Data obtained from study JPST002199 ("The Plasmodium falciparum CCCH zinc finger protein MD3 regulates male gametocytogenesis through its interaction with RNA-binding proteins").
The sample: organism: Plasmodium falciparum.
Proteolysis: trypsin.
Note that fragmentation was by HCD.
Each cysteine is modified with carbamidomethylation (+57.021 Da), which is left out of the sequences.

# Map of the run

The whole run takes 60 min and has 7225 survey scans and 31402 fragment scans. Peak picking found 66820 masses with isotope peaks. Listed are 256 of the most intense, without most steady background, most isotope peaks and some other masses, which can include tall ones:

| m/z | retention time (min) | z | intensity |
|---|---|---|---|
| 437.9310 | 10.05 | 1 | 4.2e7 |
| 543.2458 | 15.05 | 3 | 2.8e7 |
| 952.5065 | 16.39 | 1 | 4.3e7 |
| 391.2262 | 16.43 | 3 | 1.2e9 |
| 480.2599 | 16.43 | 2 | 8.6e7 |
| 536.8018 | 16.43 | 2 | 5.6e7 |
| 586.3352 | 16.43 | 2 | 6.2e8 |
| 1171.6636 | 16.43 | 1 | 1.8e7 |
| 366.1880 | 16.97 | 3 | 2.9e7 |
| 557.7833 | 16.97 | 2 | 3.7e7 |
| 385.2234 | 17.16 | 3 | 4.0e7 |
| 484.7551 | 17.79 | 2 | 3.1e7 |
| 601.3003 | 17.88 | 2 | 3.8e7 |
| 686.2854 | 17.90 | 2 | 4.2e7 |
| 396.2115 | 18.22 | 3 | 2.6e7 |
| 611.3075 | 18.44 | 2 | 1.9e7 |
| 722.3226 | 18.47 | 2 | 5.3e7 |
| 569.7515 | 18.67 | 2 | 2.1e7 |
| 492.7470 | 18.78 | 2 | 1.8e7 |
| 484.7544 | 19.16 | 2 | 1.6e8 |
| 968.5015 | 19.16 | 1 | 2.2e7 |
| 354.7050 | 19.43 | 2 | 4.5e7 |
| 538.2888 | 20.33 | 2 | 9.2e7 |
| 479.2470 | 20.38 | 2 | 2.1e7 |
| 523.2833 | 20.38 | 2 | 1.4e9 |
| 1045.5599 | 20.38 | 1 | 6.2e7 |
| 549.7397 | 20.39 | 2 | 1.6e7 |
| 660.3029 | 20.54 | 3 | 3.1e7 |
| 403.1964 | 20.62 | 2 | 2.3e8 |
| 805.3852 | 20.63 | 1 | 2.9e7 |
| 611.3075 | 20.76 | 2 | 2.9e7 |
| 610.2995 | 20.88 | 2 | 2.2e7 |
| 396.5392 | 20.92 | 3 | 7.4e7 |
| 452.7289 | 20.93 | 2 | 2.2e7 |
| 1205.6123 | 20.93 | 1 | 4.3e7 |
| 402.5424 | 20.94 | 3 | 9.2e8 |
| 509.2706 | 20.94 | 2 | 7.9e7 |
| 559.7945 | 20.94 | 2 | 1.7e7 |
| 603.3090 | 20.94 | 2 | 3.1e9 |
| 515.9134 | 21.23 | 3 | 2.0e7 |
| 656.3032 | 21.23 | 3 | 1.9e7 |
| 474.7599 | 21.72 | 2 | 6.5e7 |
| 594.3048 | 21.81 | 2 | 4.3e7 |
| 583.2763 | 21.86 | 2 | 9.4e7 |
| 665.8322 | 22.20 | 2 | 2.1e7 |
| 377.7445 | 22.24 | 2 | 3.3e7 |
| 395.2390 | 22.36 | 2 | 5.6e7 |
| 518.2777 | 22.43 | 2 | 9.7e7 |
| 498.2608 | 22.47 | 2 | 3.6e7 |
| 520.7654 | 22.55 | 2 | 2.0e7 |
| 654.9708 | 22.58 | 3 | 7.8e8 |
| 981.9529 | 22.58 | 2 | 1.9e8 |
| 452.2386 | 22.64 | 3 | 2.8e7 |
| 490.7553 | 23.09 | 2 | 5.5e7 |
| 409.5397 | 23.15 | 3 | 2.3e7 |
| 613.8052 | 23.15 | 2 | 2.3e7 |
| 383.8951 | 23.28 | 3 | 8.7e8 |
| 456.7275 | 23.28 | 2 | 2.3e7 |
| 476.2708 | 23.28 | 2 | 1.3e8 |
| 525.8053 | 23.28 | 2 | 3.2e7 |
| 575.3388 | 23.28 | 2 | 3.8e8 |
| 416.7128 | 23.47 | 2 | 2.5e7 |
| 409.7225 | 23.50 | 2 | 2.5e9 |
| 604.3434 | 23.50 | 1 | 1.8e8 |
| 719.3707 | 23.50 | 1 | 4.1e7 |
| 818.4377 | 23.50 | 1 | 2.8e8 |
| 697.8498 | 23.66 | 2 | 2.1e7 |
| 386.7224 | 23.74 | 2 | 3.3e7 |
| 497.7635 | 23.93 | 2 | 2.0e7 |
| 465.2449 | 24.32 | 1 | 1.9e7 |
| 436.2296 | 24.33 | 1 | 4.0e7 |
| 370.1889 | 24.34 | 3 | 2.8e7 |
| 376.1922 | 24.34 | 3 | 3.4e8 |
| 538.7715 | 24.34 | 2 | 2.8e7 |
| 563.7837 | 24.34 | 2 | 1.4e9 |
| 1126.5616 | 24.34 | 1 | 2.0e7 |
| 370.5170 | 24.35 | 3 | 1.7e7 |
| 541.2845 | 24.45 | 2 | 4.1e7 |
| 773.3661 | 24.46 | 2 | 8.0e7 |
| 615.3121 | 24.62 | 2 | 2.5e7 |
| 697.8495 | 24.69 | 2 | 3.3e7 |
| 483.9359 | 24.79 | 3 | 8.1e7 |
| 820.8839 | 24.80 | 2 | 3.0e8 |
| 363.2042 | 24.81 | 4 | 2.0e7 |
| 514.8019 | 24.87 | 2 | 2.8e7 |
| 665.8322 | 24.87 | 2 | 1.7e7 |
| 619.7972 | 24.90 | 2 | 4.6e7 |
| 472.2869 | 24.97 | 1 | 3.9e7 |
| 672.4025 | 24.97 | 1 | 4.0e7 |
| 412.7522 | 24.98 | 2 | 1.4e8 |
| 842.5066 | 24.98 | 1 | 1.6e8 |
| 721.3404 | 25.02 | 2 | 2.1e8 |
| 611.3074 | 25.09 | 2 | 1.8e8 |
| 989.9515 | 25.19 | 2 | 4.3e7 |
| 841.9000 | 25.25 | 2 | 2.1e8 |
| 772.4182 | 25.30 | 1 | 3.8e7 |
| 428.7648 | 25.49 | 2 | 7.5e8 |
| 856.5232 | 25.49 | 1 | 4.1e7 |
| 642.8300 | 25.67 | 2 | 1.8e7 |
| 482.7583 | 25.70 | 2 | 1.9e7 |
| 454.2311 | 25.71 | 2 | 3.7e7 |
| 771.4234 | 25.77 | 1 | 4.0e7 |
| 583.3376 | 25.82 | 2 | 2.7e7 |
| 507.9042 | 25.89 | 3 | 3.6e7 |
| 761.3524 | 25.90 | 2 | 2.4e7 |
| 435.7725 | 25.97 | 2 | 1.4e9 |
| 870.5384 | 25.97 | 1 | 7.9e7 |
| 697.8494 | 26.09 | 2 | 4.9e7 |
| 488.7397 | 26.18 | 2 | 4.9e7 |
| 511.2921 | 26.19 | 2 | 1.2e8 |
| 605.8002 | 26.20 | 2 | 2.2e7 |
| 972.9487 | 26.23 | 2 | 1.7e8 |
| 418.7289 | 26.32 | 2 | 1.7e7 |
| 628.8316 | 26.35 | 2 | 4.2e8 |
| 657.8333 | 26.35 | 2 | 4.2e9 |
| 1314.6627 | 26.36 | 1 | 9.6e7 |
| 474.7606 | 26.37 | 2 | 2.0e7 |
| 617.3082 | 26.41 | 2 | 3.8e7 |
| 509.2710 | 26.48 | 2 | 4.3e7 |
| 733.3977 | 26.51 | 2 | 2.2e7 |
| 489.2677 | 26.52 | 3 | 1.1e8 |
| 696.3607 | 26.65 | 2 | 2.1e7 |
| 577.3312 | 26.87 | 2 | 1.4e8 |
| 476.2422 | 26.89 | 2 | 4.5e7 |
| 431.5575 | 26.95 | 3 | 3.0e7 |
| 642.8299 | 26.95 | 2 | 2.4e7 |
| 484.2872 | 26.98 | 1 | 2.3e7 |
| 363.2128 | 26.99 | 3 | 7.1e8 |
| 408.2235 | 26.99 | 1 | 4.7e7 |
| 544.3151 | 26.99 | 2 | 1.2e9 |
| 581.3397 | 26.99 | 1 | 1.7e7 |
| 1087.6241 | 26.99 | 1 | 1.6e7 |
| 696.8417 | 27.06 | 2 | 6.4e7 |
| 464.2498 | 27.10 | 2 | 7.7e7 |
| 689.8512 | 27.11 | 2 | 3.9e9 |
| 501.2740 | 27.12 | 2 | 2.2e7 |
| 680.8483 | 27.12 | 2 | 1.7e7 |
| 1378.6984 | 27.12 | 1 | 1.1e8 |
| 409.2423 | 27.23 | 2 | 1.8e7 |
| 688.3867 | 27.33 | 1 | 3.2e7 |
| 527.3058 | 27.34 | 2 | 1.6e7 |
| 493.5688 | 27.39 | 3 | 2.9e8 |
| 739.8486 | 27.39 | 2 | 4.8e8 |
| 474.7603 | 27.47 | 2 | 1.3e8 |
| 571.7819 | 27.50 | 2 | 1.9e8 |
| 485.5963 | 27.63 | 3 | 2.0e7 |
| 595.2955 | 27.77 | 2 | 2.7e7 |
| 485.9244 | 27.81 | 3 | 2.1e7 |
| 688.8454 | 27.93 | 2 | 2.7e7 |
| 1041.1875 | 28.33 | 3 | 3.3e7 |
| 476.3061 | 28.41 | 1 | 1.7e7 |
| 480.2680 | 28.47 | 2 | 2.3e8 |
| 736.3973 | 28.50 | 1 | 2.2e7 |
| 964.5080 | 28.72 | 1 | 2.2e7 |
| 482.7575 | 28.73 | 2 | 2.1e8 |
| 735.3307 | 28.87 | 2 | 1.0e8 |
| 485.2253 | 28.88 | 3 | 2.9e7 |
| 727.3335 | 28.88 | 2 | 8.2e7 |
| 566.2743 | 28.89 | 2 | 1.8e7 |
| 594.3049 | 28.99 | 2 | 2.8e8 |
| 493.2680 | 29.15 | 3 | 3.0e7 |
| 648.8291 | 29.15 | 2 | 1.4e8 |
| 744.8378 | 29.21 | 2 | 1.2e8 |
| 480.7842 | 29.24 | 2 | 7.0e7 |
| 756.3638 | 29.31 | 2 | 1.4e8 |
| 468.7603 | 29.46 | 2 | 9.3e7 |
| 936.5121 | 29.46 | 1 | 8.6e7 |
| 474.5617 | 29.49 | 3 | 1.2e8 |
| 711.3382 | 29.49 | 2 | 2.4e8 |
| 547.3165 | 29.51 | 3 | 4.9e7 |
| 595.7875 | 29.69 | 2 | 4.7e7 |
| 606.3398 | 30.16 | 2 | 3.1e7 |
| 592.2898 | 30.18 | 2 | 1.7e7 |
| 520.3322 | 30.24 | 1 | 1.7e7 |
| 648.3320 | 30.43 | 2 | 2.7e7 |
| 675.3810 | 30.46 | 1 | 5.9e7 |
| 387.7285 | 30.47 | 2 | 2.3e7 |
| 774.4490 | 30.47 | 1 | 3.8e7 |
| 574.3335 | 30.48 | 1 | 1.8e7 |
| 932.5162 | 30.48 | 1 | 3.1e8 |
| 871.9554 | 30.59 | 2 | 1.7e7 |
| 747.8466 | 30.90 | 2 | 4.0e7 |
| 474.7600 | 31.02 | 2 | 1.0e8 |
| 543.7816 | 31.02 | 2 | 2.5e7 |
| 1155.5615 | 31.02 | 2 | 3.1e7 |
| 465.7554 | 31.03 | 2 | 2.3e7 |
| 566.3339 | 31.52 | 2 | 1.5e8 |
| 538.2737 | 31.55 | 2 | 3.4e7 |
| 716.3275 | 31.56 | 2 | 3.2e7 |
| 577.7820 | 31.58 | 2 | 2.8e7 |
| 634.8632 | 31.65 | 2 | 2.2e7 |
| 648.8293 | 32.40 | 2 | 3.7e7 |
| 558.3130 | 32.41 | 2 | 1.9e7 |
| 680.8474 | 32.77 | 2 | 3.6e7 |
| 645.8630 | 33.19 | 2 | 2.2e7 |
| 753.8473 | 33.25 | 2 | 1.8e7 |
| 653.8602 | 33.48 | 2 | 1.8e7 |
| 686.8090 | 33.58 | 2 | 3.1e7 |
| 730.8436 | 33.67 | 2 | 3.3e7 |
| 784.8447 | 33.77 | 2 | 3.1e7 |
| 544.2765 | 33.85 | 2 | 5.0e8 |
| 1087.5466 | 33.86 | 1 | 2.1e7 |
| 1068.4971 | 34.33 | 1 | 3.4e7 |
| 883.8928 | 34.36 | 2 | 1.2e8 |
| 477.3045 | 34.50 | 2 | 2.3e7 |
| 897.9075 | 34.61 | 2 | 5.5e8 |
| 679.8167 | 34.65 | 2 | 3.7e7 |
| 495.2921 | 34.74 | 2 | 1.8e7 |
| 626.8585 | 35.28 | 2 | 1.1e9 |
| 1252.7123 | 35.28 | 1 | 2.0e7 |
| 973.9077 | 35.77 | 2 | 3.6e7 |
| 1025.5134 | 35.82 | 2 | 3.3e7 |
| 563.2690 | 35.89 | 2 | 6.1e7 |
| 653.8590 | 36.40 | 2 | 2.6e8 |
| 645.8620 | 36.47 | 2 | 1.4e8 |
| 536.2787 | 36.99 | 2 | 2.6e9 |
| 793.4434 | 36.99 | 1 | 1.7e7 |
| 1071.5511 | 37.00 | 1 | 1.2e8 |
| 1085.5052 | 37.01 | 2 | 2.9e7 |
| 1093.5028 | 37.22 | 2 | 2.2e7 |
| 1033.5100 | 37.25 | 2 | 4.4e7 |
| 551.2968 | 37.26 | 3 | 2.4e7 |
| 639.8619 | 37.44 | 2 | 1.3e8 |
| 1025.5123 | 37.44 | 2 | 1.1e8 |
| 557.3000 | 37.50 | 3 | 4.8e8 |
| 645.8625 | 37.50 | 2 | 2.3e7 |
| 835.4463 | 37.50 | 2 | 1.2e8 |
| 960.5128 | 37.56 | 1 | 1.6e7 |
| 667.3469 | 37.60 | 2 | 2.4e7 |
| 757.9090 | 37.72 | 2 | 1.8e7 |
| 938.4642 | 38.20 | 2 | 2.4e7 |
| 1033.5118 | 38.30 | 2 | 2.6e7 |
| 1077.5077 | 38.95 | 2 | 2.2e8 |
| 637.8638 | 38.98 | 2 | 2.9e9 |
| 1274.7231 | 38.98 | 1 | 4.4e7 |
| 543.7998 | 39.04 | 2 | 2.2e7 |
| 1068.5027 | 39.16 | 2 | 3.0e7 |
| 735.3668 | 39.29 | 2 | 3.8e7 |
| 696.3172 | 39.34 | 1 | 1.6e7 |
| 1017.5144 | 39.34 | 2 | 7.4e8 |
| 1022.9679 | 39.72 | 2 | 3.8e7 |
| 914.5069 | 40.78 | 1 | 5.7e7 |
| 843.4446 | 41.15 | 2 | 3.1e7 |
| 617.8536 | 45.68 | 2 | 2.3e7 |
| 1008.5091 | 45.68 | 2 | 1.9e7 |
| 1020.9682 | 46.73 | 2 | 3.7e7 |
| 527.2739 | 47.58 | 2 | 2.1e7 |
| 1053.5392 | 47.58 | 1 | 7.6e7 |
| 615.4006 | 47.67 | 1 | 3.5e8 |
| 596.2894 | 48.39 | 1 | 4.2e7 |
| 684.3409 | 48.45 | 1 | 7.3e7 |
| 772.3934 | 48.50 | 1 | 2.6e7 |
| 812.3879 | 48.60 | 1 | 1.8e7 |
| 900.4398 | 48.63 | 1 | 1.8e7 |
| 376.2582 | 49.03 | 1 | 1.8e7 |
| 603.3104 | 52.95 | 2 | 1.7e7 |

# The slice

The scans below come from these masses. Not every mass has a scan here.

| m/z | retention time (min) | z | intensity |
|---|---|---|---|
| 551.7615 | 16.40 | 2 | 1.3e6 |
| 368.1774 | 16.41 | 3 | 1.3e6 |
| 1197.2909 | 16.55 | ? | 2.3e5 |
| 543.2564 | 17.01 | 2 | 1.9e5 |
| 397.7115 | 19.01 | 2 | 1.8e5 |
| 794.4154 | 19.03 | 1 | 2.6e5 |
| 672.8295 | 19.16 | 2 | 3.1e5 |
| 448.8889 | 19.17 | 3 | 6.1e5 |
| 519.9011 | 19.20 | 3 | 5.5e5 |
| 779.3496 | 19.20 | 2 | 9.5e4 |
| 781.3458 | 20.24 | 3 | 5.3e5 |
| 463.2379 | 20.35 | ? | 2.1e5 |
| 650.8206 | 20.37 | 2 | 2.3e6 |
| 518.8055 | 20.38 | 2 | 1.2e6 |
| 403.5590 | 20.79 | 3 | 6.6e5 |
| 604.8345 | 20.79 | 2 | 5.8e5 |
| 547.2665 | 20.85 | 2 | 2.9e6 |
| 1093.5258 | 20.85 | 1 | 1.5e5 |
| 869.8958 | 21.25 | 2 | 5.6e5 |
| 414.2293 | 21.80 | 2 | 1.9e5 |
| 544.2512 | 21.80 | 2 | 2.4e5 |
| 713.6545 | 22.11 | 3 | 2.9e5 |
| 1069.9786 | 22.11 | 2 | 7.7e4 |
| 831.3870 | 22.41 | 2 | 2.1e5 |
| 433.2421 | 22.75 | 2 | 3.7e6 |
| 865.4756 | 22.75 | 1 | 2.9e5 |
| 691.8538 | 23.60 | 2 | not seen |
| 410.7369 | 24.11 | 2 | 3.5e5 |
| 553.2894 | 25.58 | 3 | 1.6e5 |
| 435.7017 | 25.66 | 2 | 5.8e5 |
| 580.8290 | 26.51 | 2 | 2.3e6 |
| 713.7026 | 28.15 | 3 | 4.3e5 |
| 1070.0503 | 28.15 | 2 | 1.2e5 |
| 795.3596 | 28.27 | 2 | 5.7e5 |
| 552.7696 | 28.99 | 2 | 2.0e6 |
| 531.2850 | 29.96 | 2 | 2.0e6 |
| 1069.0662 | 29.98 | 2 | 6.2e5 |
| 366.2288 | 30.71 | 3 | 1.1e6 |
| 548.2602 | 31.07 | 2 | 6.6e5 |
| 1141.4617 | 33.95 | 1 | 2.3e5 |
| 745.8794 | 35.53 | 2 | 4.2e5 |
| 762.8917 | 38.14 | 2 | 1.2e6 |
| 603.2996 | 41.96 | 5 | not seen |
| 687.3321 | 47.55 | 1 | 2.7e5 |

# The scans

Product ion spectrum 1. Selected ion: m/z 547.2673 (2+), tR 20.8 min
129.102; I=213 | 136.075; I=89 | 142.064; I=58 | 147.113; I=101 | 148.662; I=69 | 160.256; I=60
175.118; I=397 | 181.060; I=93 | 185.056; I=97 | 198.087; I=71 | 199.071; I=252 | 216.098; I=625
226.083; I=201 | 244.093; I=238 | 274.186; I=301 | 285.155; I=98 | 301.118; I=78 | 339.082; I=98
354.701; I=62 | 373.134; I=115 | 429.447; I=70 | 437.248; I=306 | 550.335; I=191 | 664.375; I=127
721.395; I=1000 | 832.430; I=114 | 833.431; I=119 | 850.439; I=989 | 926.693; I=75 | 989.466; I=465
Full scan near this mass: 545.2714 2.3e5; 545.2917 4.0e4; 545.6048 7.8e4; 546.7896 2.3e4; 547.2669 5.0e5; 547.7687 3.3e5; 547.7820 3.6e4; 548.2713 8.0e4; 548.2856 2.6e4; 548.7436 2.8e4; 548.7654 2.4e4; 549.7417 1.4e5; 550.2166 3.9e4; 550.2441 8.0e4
Putative peptide: NEEGNLYVR
Match confidence: near certain
Other possibilities: none in contention
Interpreted peaks: imm. Y at 136.075; y1 at 175.118; a2 at 216.098; b2-H2O at 226.083; b2 at 244.093; y2 at 274.186; internal GNL at 285.155; b3 at 373.134; y3 at 437.248; y4 at 550.335; y5 at 664.375; y6 at 721.395; y7-H2O at 832.430; y7-H2O 13C at 833.431; y7 at 850.439

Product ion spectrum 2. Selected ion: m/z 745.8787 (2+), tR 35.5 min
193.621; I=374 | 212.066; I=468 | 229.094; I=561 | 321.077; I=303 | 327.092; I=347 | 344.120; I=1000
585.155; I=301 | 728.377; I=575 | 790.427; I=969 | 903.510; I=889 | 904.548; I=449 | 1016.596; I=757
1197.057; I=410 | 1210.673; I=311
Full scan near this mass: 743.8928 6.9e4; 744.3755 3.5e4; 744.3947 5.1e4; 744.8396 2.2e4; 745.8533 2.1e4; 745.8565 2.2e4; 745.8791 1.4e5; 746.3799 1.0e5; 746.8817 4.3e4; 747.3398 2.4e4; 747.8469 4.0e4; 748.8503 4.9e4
Putative peptide: NNDMLISNISEIK
Match confidence: very likely
Other possibilities: none in contention
Interpreted peaks: b2-NH3 at 212.066; b2 at 229.094; b3-NH3 at 327.092; b3 at 344.120; y7 at 790.427; y8 at 903.510; y9 at 1016.596

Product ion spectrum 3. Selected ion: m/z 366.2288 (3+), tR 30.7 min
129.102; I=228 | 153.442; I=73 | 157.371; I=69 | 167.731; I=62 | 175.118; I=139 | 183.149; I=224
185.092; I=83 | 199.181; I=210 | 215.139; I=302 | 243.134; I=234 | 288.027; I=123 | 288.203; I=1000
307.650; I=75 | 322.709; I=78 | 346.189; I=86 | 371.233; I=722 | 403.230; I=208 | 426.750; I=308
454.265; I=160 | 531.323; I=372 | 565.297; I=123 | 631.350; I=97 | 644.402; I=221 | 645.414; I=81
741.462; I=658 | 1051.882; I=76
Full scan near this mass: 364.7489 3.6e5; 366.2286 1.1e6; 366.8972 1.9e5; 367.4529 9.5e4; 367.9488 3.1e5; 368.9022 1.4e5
Putative peptide: ILEPLKDLR
Match confidence: near certain
Other possibilities: none in contention
Interpreted peaks: y1 at 175.118; a2 at 199.181; internal LE-CO at 215.139; internal LE at 243.134; y2 at 288.203; y5^2 at 322.709; y6^2 at 371.233; y3 at 403.230; y7-H2O^2 at 426.750; internal PLKD at 454.265; y4 at 531.323; y5 at 644.402; y6 at 741.462

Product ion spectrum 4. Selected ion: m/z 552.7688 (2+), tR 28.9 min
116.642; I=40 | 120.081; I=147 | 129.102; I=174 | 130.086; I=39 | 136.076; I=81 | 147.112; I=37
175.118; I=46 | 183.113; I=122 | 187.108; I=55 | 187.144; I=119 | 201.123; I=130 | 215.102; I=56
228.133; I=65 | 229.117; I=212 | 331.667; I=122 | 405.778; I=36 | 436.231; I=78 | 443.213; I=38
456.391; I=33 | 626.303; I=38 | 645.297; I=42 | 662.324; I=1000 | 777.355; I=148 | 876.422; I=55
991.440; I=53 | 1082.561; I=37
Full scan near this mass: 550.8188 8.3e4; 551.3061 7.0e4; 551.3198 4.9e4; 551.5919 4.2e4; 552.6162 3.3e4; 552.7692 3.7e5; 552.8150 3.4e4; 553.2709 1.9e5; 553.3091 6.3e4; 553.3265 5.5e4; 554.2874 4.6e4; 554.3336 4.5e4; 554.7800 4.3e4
Putative peptide: DIVDVCLDR
Match confidence: very likely
Other possibilities: none in contention
Interpreted peaks: y1 at 175.118; internal VD-CO at 187.108; a2 at 201.123; internal VD at 215.102; b2 at 229.117; y5^2 at 331.667; b4 at 443.213; y5-NH3 at 645.297; y5 at 662.324; y6 at 777.355; y7 at 876.422

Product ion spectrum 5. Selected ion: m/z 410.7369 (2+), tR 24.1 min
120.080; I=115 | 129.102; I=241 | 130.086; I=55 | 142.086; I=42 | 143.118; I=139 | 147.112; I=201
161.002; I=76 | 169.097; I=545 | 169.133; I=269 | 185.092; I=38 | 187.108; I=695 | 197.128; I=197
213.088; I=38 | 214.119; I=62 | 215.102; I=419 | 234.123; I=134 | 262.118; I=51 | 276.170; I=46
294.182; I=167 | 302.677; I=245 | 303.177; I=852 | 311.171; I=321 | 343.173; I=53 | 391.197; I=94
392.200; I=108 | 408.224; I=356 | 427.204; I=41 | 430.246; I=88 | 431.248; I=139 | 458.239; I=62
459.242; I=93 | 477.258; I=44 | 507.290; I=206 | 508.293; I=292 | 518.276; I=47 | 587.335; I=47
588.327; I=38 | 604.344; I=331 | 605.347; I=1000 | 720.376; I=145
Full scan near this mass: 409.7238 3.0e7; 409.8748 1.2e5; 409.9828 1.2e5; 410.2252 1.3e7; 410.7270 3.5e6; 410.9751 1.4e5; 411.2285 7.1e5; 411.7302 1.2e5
Putative peptide: not identified

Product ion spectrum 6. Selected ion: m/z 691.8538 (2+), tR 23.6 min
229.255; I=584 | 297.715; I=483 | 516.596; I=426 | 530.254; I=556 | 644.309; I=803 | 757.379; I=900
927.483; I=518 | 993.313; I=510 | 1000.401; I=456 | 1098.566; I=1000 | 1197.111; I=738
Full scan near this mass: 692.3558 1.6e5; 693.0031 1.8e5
Putative peptide: GVQGNGIINPEER
Match confidence: very likely
Other possibilities: none in contention
Interpreted peaks: y4 at 530.254; y6 at 757.379; y8 at 927.483

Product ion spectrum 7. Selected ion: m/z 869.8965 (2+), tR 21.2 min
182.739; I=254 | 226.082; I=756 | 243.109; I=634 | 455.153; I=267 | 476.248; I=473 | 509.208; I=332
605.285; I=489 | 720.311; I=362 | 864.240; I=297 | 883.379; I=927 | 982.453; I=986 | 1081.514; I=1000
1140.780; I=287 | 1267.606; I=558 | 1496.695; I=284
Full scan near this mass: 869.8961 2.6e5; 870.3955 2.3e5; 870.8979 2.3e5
Putative peptide: NQNDSVVVYDENTNK
Match confidence: near certain
Other possibilities: none in contention
Interpreted peaks: b2-NH3 at 226.082; b2 at 243.109; b4-NH3 at 455.153; y4 at 476.248; y5 at 605.285; y6 at 720.311; y7 at 883.379; y8 at 982.453; y9 at 1081.514; y11 at 1267.606; y13 at 1496.695

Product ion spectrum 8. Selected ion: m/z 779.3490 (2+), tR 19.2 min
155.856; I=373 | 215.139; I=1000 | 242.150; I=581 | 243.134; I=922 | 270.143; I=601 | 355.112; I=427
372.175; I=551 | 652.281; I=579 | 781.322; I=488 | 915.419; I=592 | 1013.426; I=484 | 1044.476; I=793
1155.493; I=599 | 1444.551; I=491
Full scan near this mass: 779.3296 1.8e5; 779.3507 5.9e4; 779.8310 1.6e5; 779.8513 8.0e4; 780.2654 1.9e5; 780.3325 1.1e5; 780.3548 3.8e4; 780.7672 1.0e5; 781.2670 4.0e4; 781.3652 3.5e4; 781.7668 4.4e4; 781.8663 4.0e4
Putative peptide: IEEYNKENEMMK
Match confidence: very likely
Other possibilities: none in contention
Interpreted peaks: a2 at 215.139; b2 at 243.134; b3 at 372.175; y5 at 652.281; y6 at 781.322

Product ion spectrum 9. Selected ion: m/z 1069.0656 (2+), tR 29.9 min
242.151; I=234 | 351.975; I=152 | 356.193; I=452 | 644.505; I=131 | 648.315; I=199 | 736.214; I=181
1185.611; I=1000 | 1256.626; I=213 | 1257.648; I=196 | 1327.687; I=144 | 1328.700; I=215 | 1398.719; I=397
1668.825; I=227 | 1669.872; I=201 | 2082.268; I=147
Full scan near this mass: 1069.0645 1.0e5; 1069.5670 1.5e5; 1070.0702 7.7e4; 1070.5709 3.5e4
Putative peptide: LQNIGGGVAAAPAGAAAVETAEAK
Match confidence: very likely
Other possibilities: none in contention
Interpreted peaks: b2 at 242.151; b3 at 356.193; y6 at 648.315; y13 at 1185.611; y14 at 1256.626; y15 at 1327.687; y15 13C at 1328.700; y16 at 1398.719; y20 at 1668.825

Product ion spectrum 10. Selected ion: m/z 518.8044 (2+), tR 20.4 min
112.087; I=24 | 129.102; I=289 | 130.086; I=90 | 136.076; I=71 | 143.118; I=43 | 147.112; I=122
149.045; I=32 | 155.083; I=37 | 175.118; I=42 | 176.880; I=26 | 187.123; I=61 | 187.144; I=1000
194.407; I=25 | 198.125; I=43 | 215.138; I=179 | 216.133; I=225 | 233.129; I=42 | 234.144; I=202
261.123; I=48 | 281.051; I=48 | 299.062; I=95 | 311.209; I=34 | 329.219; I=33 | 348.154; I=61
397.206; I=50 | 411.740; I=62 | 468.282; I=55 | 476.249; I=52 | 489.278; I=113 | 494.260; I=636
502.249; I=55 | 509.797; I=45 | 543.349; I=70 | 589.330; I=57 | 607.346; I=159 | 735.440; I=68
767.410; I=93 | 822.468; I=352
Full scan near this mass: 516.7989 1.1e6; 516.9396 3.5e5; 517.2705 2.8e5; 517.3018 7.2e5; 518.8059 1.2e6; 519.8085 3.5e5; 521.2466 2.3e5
Putative peptide: TLSKIPYSK
Match confidence: near certain
Other possibilities: none in contention
Interpreted peaks: y1-H2O at 129.102; y1-NH3 at 130.086; imm. Y at 136.076; y1 at 147.112; a2 at 187.144; b2 at 215.138; y2-H2O at 216.133; internal PY-CO at 233.129; y2 at 234.144; internal PY at 261.123; internal LSK-H2O at 311.209; internal LSK at 329.219; internal PYS at 348.154; y3 at 397.206; y7^2 at 411.740; y8^2 at 468.282; y4-H2O at 476.249; y4 at 494.260; precursor-H2O^2 at 509.797; b5 at 543.349; y5-H2O at 589.330; y5 at 607.346; y6 at 735.440; y7 at 822.468

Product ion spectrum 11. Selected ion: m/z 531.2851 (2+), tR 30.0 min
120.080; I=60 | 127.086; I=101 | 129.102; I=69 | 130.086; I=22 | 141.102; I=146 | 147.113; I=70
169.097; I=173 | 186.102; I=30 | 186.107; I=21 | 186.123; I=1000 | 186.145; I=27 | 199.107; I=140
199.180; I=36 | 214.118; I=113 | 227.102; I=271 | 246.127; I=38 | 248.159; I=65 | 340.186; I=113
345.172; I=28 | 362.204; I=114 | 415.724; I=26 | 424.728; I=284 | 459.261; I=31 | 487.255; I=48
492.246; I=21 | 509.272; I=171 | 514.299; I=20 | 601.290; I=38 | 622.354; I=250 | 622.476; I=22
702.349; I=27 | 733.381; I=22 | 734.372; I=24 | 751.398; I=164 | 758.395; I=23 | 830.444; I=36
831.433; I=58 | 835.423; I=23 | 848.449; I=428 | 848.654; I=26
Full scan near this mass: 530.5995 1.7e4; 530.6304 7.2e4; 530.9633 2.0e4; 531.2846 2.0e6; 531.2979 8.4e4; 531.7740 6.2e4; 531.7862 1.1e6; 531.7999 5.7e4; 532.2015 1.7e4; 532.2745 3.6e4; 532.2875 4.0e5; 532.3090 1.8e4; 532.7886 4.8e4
Putative peptide: NVPEIFNTK
Match confidence: near certain
Other possibilities: none in contention
Interpreted peaks: imm. F at 120.080; y1-H2O at 129.102; y1-NH3 at 130.086; y1 at 147.113; a2 at 186.123; internal PE-CO at 199.107; b2 at 214.118; internal PE at 227.102; y2 at 248.159; internal PEI at 340.186; y3-NH3 at 345.172; y3 at 362.204; y7-H2O^2 at 415.724; y7^2 at 424.728; internal PEIF at 487.255; y4-NH3 at 492.246; y4 at 509.272; y5 at 622.354; internal PEIFNT at 702.349; y6-H2O at 733.381; y6-NH3 at 734.372; y6 at 751.398; y7-H2O at 830.444; y7-NH3 at 831.433; y7 at 848.449

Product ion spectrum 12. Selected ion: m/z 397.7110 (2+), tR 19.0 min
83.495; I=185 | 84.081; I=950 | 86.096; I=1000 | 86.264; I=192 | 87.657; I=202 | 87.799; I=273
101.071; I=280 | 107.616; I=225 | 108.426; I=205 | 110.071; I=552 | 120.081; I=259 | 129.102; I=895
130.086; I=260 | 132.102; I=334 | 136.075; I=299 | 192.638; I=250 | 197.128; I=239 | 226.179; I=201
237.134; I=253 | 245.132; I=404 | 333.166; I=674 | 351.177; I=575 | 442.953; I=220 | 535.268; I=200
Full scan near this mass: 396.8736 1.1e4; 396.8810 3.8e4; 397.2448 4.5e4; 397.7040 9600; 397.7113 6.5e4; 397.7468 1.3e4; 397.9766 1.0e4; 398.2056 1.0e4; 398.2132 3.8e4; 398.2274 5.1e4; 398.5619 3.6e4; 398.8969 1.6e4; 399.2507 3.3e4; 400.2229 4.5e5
Putative peptide: HVNPSQL
Match confidence: very likely
Other possibilities: none in contention
Interpreted peaks: imm. L/I at 86.096; imm. Q at 101.071; imm. H at 110.071; y1 at 132.102; b2 at 237.134; b3-H2O at 333.166; b3 at 351.177; b5 at 535.268

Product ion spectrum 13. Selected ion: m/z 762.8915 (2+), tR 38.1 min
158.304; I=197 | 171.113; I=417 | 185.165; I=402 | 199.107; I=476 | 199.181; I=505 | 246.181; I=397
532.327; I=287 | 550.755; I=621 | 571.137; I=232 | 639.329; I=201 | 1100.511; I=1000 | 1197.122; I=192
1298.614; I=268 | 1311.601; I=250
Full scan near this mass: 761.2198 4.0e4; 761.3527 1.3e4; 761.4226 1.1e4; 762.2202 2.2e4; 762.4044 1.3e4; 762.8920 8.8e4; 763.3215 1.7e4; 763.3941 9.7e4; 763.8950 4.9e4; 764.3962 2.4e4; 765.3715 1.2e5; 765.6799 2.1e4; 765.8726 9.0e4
Putative peptide: LIPTPNSYFMDVK
Match confidence: very likely
Other possibilities: none in contention
Interpreted peaks: internal PT-CO at 171.113; internal PT at 199.107; a2 at 199.181; y2 at 246.181; y9^2 at 550.755; y5 at 639.329; y9 at 1100.511; y11 at 1298.614

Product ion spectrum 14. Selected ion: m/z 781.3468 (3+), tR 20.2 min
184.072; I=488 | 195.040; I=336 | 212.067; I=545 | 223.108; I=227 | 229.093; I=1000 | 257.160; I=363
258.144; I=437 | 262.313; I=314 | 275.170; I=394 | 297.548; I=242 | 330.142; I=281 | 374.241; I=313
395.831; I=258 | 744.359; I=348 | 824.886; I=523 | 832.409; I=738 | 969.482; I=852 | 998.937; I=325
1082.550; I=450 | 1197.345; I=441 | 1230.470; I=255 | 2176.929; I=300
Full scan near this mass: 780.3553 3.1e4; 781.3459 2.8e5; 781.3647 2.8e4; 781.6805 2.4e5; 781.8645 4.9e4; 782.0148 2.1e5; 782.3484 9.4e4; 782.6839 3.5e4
Putative peptide: NNTNSYSNDSYLHAQSGDVQK
Match confidence: very likely
Other possibilities: none in contention
Interpreted peaks: b2-NH3 at 212.067; b2 at 229.093; y2-H2O at 257.160; y2-NH3 at 258.144; y2 at 275.170; b3 at 330.142; y3 at 374.241; y7-NH3 at 744.359; y15^2 at 824.886; y8 at 832.409; y9 at 969.482; y10 at 1082.550

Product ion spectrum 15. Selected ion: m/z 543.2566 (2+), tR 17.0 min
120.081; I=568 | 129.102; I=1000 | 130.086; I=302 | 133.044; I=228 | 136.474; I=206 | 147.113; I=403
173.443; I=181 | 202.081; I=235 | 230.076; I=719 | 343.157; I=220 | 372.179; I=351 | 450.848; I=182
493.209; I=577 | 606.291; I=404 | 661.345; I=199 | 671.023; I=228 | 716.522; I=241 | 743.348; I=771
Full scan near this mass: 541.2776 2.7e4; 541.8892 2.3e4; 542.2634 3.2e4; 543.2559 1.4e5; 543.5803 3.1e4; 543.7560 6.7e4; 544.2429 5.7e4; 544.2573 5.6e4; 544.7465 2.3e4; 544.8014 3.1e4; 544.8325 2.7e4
Putative peptide: NDIHICGEK
Match confidence: near certain
Other possibilities: none in contention
Interpreted peaks: y1-H2O at 129.102; y1-NH3 at 130.086; imm. C(cam) at 133.044; y1 at 147.113; a2 at 202.081; b2 at 230.076; b3 at 343.157; y6^2 at 372.179; y4 at 493.209; y5 at 606.291; y6 at 743.348

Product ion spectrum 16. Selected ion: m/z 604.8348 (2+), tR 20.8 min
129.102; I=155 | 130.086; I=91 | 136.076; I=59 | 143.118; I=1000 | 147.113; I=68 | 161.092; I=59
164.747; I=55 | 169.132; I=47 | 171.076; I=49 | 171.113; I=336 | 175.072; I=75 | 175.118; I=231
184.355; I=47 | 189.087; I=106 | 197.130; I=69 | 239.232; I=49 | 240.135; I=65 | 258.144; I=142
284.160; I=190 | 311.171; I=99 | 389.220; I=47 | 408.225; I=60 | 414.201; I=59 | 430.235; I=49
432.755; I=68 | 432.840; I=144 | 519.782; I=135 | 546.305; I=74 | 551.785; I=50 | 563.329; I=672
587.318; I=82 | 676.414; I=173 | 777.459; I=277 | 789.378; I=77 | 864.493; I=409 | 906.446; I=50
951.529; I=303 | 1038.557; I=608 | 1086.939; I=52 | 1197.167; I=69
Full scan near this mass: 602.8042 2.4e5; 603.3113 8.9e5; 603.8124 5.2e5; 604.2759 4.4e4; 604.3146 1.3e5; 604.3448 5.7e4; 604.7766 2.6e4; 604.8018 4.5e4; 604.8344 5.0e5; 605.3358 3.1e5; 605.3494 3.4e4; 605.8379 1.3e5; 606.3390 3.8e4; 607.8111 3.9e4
Putative peptide: GISSSTLPYKR
Match confidence: near certain
Other possibilities: none in contention
Interpreted peaks: imm. Y at 136.076; a2 at 143.118; internal ST-CO at 161.092; internal ST-H2O at 171.076; b2 at 171.113; internal SS at 175.072; y1 at 175.118; internal ST at 189.087; b3-H2O at 240.135; b3 at 258.144; internal PYK at 389.220; b5-H2O at 414.201; y7^2 at 432.755; y9^2 at 519.782; y4-NH3 at 546.305; y4 at 563.329; y5 at 676.414; y6 at 777.459; y7 at 864.493; y8 at 951.529; y9 at 1038.557

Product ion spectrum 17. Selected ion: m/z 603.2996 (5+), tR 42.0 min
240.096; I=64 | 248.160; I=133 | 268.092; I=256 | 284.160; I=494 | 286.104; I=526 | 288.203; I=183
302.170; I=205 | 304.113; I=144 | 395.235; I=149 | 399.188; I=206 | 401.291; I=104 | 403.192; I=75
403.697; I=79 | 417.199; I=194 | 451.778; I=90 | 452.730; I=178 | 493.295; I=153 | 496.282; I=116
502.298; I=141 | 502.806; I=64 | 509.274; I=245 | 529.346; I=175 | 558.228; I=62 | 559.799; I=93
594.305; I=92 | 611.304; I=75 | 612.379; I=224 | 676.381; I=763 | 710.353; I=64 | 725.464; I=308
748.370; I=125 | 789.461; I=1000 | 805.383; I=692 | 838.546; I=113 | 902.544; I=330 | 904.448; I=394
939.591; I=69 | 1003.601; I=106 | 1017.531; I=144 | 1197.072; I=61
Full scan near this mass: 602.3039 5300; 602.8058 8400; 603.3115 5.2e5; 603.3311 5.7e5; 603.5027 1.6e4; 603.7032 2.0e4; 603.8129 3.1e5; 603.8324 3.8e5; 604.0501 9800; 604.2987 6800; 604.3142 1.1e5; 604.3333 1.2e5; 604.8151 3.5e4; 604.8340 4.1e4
Putative peptide: DEAIAELDTLNEDSYKDSTLIM[+15.9949]QLLR
Match confidence: very likely
Other possibilities: none in contention
Interpreted peaks: internal STL-H2O at 284.160; internal DST-H2O at 286.104; y2 at 288.203; internal STL at 302.170; internal DST at 304.113; y6^2 at 395.235; y3 at 401.291; internal DSTL at 417.199; y7^2 at 451.778; y8-H2O^2 at 493.295; y8^2 at 502.298; y4 at 529.346; y5-CH4SO at 612.379; y5 at 676.381; y6-CH4SO at 725.464; y6 at 789.461; y7-CH4SO at 838.546; y7 at 902.544; y8-CH4SO at 939.591; y8 at 1003.601

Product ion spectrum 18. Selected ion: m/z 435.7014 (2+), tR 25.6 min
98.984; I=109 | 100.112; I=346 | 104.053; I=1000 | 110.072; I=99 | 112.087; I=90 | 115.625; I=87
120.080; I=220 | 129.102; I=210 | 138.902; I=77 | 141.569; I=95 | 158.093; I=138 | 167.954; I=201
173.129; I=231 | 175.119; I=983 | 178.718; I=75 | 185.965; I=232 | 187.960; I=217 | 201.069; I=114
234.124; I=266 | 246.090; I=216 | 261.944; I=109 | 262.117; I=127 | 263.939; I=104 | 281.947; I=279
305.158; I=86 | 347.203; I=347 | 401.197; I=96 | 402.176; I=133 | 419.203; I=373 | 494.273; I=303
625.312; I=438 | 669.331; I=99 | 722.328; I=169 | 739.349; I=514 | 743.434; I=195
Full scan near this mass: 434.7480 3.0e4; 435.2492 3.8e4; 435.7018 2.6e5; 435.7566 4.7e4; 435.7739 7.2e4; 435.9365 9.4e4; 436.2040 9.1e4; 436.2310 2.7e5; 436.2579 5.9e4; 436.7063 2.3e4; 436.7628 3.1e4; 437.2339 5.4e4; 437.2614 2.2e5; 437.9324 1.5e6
Putative peptide: MNMFTAR
Match confidence: near certain
Other possibilities: none in contention
Interpreted peaks: imm. M at 104.053; imm. R-NH3 at 112.087; imm. F at 120.080; y1-NH3 at 158.093; y1 at 175.119; b2 at 246.090; y3 at 347.203; y4 at 494.273; y5 at 625.312; y6-NH3 at 722.328; y6 at 739.349

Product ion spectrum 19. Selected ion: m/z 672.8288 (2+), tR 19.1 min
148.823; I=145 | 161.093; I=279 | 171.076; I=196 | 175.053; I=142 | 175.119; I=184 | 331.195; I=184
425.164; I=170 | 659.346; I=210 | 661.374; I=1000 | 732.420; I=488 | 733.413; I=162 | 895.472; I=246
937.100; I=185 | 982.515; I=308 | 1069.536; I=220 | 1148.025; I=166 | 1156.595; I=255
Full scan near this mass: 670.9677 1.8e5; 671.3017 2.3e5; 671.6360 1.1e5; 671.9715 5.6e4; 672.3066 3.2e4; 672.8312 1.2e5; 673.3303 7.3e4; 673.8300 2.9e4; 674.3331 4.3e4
Putative peptide: TSSSSYAPNFKR
Match confidence: near certain
Other possibilities: none in contention
Interpreted peaks: a2 at 161.093; b2-H2O at 171.076; y1 at 175.119; internal SSSY at 425.164; y5 at 661.374; y6 at 732.420; y7 at 895.472; y8 at 982.515; y9 at 1069.536; y10 at 1156.595

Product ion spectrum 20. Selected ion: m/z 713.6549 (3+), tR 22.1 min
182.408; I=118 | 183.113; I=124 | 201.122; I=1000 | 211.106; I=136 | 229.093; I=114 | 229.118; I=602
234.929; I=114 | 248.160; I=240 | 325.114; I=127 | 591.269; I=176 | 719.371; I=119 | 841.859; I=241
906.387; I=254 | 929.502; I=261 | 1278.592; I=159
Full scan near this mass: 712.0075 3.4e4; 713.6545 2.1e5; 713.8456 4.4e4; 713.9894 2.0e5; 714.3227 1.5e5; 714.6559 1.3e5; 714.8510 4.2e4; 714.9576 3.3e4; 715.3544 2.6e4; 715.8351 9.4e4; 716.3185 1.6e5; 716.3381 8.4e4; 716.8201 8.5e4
Putative peptide: EVVEGCSTGMCPLKNNDTK
Match confidence: very likely
Other possibilities: none in contention
Interpreted peaks: a2 at 201.122; b2-H2O at 211.106; internal NN at 229.093; b2 at 229.118; y2 at 248.160; y5 at 591.269; y6 at 719.371; y15^2 at 841.859; y16^2 at 906.387; y8 at 929.502

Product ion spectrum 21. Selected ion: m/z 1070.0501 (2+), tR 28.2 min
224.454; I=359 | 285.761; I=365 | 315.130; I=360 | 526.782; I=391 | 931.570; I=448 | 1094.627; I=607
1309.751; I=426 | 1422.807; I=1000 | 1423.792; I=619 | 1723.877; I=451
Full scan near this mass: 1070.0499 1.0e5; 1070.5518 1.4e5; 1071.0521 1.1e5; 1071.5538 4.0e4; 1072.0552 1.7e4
Putative peptide: GEQTSDVNTLYNQSTILKK
Match confidence: toss-up
Other possibilities: none in contention
Interpreted peaks: b3 at 315.130; y8 at 931.570; y9 at 1094.627; y12 at 1422.807

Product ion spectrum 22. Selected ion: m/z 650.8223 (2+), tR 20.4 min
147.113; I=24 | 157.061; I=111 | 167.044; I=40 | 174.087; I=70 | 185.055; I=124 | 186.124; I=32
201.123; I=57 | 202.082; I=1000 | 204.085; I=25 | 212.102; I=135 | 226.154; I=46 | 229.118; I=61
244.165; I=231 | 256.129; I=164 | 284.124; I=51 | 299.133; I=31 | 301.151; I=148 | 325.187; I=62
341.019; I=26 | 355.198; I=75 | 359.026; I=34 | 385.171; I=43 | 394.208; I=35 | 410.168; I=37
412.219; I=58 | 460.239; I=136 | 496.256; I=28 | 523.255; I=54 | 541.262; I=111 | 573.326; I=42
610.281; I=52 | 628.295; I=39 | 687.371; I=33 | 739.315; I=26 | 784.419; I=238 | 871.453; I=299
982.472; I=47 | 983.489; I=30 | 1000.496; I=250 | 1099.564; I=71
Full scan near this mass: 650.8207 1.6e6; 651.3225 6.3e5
Putative peptide: SNVESPNISEPK
Match confidence: near certain
Other possibilities: none in contention
Interpreted peaks: y1 at 147.113; a2 at 174.087; b2-NH3 at 185.055; internal IS at 201.123; b2 at 202.082; internal PN at 212.102; y2-H2O at 226.154; internal VE at 229.118; y2 at 244.165; b3-NH3 at 284.124; internal SPN at 299.133; b3 at 301.151; internal PNI at 325.187; y3-H2O at 355.198; internal SPNI at 412.219; y4 at 460.239; internal PNISE at 541.262; y5 at 573.326; y6 at 687.371; y7 at 784.419; y8 at 871.453; y9-H2O at 982.472; y9 at 1000.496; y10 at 1099.564

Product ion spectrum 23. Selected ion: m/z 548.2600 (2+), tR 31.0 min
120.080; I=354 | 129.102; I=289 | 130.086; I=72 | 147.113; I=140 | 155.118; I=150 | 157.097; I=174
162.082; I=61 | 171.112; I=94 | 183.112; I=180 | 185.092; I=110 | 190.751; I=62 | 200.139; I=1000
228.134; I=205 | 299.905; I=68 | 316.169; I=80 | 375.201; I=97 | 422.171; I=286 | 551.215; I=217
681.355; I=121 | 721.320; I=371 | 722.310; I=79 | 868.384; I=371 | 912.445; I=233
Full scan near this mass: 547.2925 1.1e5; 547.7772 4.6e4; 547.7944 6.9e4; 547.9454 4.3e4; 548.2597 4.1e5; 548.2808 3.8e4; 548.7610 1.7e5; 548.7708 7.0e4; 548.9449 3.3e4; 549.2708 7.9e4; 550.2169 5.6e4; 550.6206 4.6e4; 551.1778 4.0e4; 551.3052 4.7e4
Putative peptide: NLFGIECDK
Match confidence: near certain
Other possibilities: none in contention
Interpreted peaks: imm. F at 120.080; y1-H2O at 129.102; y1-NH3 at 130.086; y1 at 147.113; internal GI at 171.112; a2 at 200.139; b2 at 228.134; b3 at 375.201; y3 at 422.171; y4 at 551.215; y6 at 721.320; y7 at 868.384

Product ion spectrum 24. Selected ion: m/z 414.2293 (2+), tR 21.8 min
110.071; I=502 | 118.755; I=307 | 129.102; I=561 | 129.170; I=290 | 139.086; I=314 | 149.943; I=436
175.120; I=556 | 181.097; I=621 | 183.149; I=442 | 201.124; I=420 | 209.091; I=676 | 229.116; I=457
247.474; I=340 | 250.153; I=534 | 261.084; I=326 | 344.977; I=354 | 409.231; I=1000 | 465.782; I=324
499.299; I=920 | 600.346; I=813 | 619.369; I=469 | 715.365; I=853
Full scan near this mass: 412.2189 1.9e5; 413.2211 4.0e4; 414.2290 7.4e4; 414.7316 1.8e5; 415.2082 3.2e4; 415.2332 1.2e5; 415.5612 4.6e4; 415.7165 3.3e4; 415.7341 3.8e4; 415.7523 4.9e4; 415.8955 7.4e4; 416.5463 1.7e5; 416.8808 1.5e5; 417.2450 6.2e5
Putative peptide: unknown

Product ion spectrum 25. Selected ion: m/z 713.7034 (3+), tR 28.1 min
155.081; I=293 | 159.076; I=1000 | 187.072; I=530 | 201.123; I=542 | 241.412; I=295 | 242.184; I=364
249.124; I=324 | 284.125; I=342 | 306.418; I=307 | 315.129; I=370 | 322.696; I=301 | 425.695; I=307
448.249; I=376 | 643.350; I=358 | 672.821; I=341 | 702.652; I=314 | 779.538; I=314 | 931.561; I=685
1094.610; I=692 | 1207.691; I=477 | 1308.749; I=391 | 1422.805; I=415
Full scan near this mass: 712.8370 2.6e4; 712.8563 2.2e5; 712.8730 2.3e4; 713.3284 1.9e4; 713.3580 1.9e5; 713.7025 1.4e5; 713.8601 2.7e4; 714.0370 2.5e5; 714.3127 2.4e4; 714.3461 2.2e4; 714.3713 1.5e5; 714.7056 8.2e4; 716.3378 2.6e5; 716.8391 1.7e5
Putative peptide: GEQTSDVNTLYNQSTILKK
Match confidence: very likely
Other possibilities: none in contention
Interpreted peaks: a2 at 159.076; b2 at 187.072; internal LK at 242.184; b3 at 315.129; y8 at 931.561; y9 at 1094.610; y10 at 1207.691; y11 at 1308.749; y12 at 1422.805

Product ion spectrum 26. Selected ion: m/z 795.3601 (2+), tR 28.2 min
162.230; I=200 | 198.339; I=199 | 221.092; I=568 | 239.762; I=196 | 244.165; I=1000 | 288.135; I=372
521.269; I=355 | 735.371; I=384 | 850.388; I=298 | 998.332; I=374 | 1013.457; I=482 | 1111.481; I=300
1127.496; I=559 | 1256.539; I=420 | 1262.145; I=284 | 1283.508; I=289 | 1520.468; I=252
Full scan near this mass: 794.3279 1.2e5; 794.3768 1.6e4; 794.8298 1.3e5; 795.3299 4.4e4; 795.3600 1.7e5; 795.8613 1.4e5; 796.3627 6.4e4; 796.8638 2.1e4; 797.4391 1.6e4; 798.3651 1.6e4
Putative peptide: YGIENYDDVNYPK
Match confidence: near certain
Other possibilities: none in contention
Interpreted peaks: b2 at 221.092; y2 at 244.165; y4 at 521.269; y6 at 735.371; y7 at 850.388; y8 at 1013.457; y9 at 1127.496; y10 at 1256.539

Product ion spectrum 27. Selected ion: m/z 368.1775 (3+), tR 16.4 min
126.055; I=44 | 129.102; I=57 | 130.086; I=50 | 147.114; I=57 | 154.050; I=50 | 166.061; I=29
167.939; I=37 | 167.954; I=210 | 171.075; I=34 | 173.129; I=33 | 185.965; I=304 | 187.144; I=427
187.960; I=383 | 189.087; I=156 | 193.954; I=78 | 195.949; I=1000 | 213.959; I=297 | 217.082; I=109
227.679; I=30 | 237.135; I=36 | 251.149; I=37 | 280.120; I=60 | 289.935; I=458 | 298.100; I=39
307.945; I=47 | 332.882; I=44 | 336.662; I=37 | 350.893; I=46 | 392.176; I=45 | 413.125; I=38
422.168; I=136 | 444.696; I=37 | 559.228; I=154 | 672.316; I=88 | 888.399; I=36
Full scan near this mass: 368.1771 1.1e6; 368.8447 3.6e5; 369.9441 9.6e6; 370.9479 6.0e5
Putative peptide: TLSELHCDK
Match confidence: near certain
Other possibilities: none in contention
Interpreted peaks: y1-H2O at 129.102; y1-NH3 at 130.086; y1 at 147.114; a2 at 187.144; y4^2 at 280.120; y5^2 at 336.662; y6-H2O^2 at 392.176; internal HCD at 413.125; y3 at 422.168; y7^2 at 444.696; y4 at 559.228; y5 at 672.316; y7 at 888.399

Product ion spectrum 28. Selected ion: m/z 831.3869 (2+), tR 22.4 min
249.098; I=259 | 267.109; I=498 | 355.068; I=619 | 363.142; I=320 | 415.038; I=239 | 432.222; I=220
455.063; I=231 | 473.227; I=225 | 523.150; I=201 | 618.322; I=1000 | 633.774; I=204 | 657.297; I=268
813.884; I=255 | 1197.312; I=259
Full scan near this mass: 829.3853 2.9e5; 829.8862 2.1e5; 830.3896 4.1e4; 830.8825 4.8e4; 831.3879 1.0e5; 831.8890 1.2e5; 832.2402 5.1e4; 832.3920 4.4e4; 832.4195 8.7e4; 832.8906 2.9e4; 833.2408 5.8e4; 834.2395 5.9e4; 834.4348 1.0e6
Putative peptide: HENLYTNNMINGNK
Match confidence: toss-up
Other possibilities: none in contention
Interpreted peaks: b2-H2O at 249.098; b2 at 267.109; b3-H2O at 363.142; y4 at 432.222; b5 at 657.297

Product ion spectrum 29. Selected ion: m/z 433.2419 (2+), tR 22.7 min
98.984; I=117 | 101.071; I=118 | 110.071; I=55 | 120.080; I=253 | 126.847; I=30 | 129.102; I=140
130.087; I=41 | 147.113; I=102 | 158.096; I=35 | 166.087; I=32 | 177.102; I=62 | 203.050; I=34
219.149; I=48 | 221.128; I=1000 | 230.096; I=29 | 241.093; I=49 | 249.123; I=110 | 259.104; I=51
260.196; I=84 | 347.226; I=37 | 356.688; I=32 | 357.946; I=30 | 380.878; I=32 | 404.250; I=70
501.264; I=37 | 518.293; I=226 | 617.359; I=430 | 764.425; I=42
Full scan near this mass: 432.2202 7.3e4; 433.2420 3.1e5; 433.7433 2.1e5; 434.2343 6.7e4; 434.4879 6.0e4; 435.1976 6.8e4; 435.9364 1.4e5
Putative peptide: TFVNGSLK
Match confidence: near certain
Other possibilities: none in contention
Interpreted peaks: imm. F at 120.080; y1-H2O at 129.102; y1-NH3 at 130.087; y1 at 147.113; a2 at 221.128; internal NGS-H2O at 241.093; b2 at 249.123; internal NGS at 259.104; y2 at 260.196; y3 at 347.226; y4 at 404.250; y5-NH3 at 501.264; y5 at 518.293; y6 at 617.359; y7 at 764.425

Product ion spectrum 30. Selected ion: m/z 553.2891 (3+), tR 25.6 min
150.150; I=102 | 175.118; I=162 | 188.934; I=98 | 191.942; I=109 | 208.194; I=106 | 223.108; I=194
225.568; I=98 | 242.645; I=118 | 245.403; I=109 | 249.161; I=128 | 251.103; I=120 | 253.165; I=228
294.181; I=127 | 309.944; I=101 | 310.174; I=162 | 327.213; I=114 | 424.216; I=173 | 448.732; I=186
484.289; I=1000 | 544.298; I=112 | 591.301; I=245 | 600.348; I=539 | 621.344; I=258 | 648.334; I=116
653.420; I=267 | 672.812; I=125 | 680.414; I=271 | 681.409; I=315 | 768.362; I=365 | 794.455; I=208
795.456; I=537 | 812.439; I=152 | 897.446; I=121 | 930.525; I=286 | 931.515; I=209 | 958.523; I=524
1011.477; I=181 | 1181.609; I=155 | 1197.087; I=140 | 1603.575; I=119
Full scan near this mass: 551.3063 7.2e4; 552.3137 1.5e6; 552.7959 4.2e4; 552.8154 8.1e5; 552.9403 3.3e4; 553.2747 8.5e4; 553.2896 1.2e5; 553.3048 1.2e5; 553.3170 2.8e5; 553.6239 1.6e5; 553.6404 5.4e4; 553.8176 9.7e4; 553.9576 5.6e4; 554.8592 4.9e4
Putative peptide: ISYIGLDKSQTYNR
Match confidence: very likely
Other possibilities: none in contention
Interpreted peaks: y1 at 175.118; y7^2 at 448.732; b10-H2O^2 at 544.298; y10^2 at 591.301; y6 at 768.362; y8 at 1011.477; y10 at 1181.609

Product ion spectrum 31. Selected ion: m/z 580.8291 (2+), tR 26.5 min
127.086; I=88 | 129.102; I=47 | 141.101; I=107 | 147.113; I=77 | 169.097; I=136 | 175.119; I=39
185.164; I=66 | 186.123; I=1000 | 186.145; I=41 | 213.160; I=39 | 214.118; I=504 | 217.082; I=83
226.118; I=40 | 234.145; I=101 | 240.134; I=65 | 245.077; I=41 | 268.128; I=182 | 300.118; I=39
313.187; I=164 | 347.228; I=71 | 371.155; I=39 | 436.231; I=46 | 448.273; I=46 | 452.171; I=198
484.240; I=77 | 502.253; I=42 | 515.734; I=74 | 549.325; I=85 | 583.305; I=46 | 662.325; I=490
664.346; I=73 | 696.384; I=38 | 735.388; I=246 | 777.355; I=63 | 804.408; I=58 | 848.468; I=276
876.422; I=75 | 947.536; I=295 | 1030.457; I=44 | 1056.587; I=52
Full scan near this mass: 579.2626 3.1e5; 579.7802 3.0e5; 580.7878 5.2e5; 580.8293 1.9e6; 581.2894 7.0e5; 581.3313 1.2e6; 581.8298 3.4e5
Putative peptide: NVVLADTTISK
Match confidence: near certain
Other possibilities: none in contention
Interpreted peaks: y1-H2O at 129.102; y1 at 147.113; internal VL-CO at 185.164; a2 at 186.123; internal VL at 213.160; b2 at 214.118; internal DT at 217.082; y2 at 234.145; b3 at 313.187; y3 at 347.228; y4 at 448.273; y5 at 549.325; y6 at 664.346; y7 at 735.388; y8 at 848.468; y9 at 947.536

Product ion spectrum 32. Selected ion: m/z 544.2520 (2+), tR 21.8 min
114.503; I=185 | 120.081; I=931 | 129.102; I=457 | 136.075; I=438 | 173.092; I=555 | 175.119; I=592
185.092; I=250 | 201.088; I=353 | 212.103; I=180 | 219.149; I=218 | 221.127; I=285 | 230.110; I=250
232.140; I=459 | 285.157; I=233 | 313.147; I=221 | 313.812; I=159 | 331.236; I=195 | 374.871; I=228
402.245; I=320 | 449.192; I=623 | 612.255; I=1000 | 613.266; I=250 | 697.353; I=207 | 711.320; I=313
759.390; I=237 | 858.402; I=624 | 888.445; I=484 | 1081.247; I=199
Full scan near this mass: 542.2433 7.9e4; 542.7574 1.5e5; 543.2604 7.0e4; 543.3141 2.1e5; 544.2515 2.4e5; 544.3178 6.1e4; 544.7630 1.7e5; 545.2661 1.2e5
Putative peptide: QTFVYGGCR
Match confidence: near certain
Other possibilities: none in contention
Interpreted peaks: imm. F at 120.081; imm. Y at 136.075; y1 at 175.119; b2-H2O at 212.103; b2 at 230.110; y4 at 449.192; y5 at 612.255; y6 at 711.320; y7 at 858.402

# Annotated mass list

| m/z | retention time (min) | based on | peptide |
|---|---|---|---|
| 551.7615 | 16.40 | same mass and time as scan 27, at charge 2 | TLSELHCDK |
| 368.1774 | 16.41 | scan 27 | TLSELHCDK |
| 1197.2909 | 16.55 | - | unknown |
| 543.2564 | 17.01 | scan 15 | NDIHICGEK |
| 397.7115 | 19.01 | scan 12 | HVNPSQL |
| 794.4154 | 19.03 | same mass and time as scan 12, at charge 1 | HVNPSQL |
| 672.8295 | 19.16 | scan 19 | TSSSSYAPNFKR |
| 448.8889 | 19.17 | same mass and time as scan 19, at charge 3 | TSSSSYAPNFKR |
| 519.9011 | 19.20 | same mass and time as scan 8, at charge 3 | IEEYNKENEMMK |
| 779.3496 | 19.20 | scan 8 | IEEYNKENEMMK |
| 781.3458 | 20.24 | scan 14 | NNTNSYSNDSYLHAQSGDVQK |
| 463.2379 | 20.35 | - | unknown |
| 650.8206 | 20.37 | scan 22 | SNVESPNISEPK |
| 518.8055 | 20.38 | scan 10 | TLSKIPYSK |
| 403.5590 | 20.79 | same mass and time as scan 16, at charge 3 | GISSSTLPYKR |
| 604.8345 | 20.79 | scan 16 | GISSSTLPYKR |
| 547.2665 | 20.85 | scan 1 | NEEGNLYVR |
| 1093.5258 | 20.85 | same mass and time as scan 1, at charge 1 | NEEGNLYVR |
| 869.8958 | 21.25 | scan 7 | NQNDSVVVYDENTNK |
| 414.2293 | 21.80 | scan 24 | unknown |
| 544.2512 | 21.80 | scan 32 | QTFVYGGCR |
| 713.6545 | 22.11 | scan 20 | EVVEGCSTGMCPLKNNDTK |
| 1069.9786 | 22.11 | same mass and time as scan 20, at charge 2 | EVVEGCSTGMCPLKNNDTK |
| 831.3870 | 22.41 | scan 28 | HENLYTNNMINGNK (uncertain) |
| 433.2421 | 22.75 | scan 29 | TFVNGSLK |
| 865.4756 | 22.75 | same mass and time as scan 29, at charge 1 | TFVNGSLK |
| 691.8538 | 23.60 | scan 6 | GVQGNGIINPEER |
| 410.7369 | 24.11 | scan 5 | unknown |
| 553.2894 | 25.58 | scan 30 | ISYIGLDKSQTYNR |
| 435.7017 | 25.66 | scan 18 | MNMFTAR |
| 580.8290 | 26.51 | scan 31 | NVVLADTTISK |
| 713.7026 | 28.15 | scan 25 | GEQTSDVNTLYNQSTILKK |
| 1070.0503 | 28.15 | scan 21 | GEQTSDVNTLYNQSTILKK (uncertain) |
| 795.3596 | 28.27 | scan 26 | YGIENYDDVNYPK |
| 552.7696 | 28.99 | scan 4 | DIVDVCLDR |
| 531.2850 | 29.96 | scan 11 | NVPEIFNTK |
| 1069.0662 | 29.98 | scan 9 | LQNIGGGVAAAPAGAAAVETAEAK |
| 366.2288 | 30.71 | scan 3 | ILEPLKDLR |
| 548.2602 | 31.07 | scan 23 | NLFGIECDK |
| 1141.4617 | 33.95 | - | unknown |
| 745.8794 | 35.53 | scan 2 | NNDMLISNISEIK |
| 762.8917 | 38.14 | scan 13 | LIPTPNSYFMDVK |
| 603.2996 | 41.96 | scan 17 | DEAIAELDTLNEDSYKDSTLIM[+15.9949]QLLR |
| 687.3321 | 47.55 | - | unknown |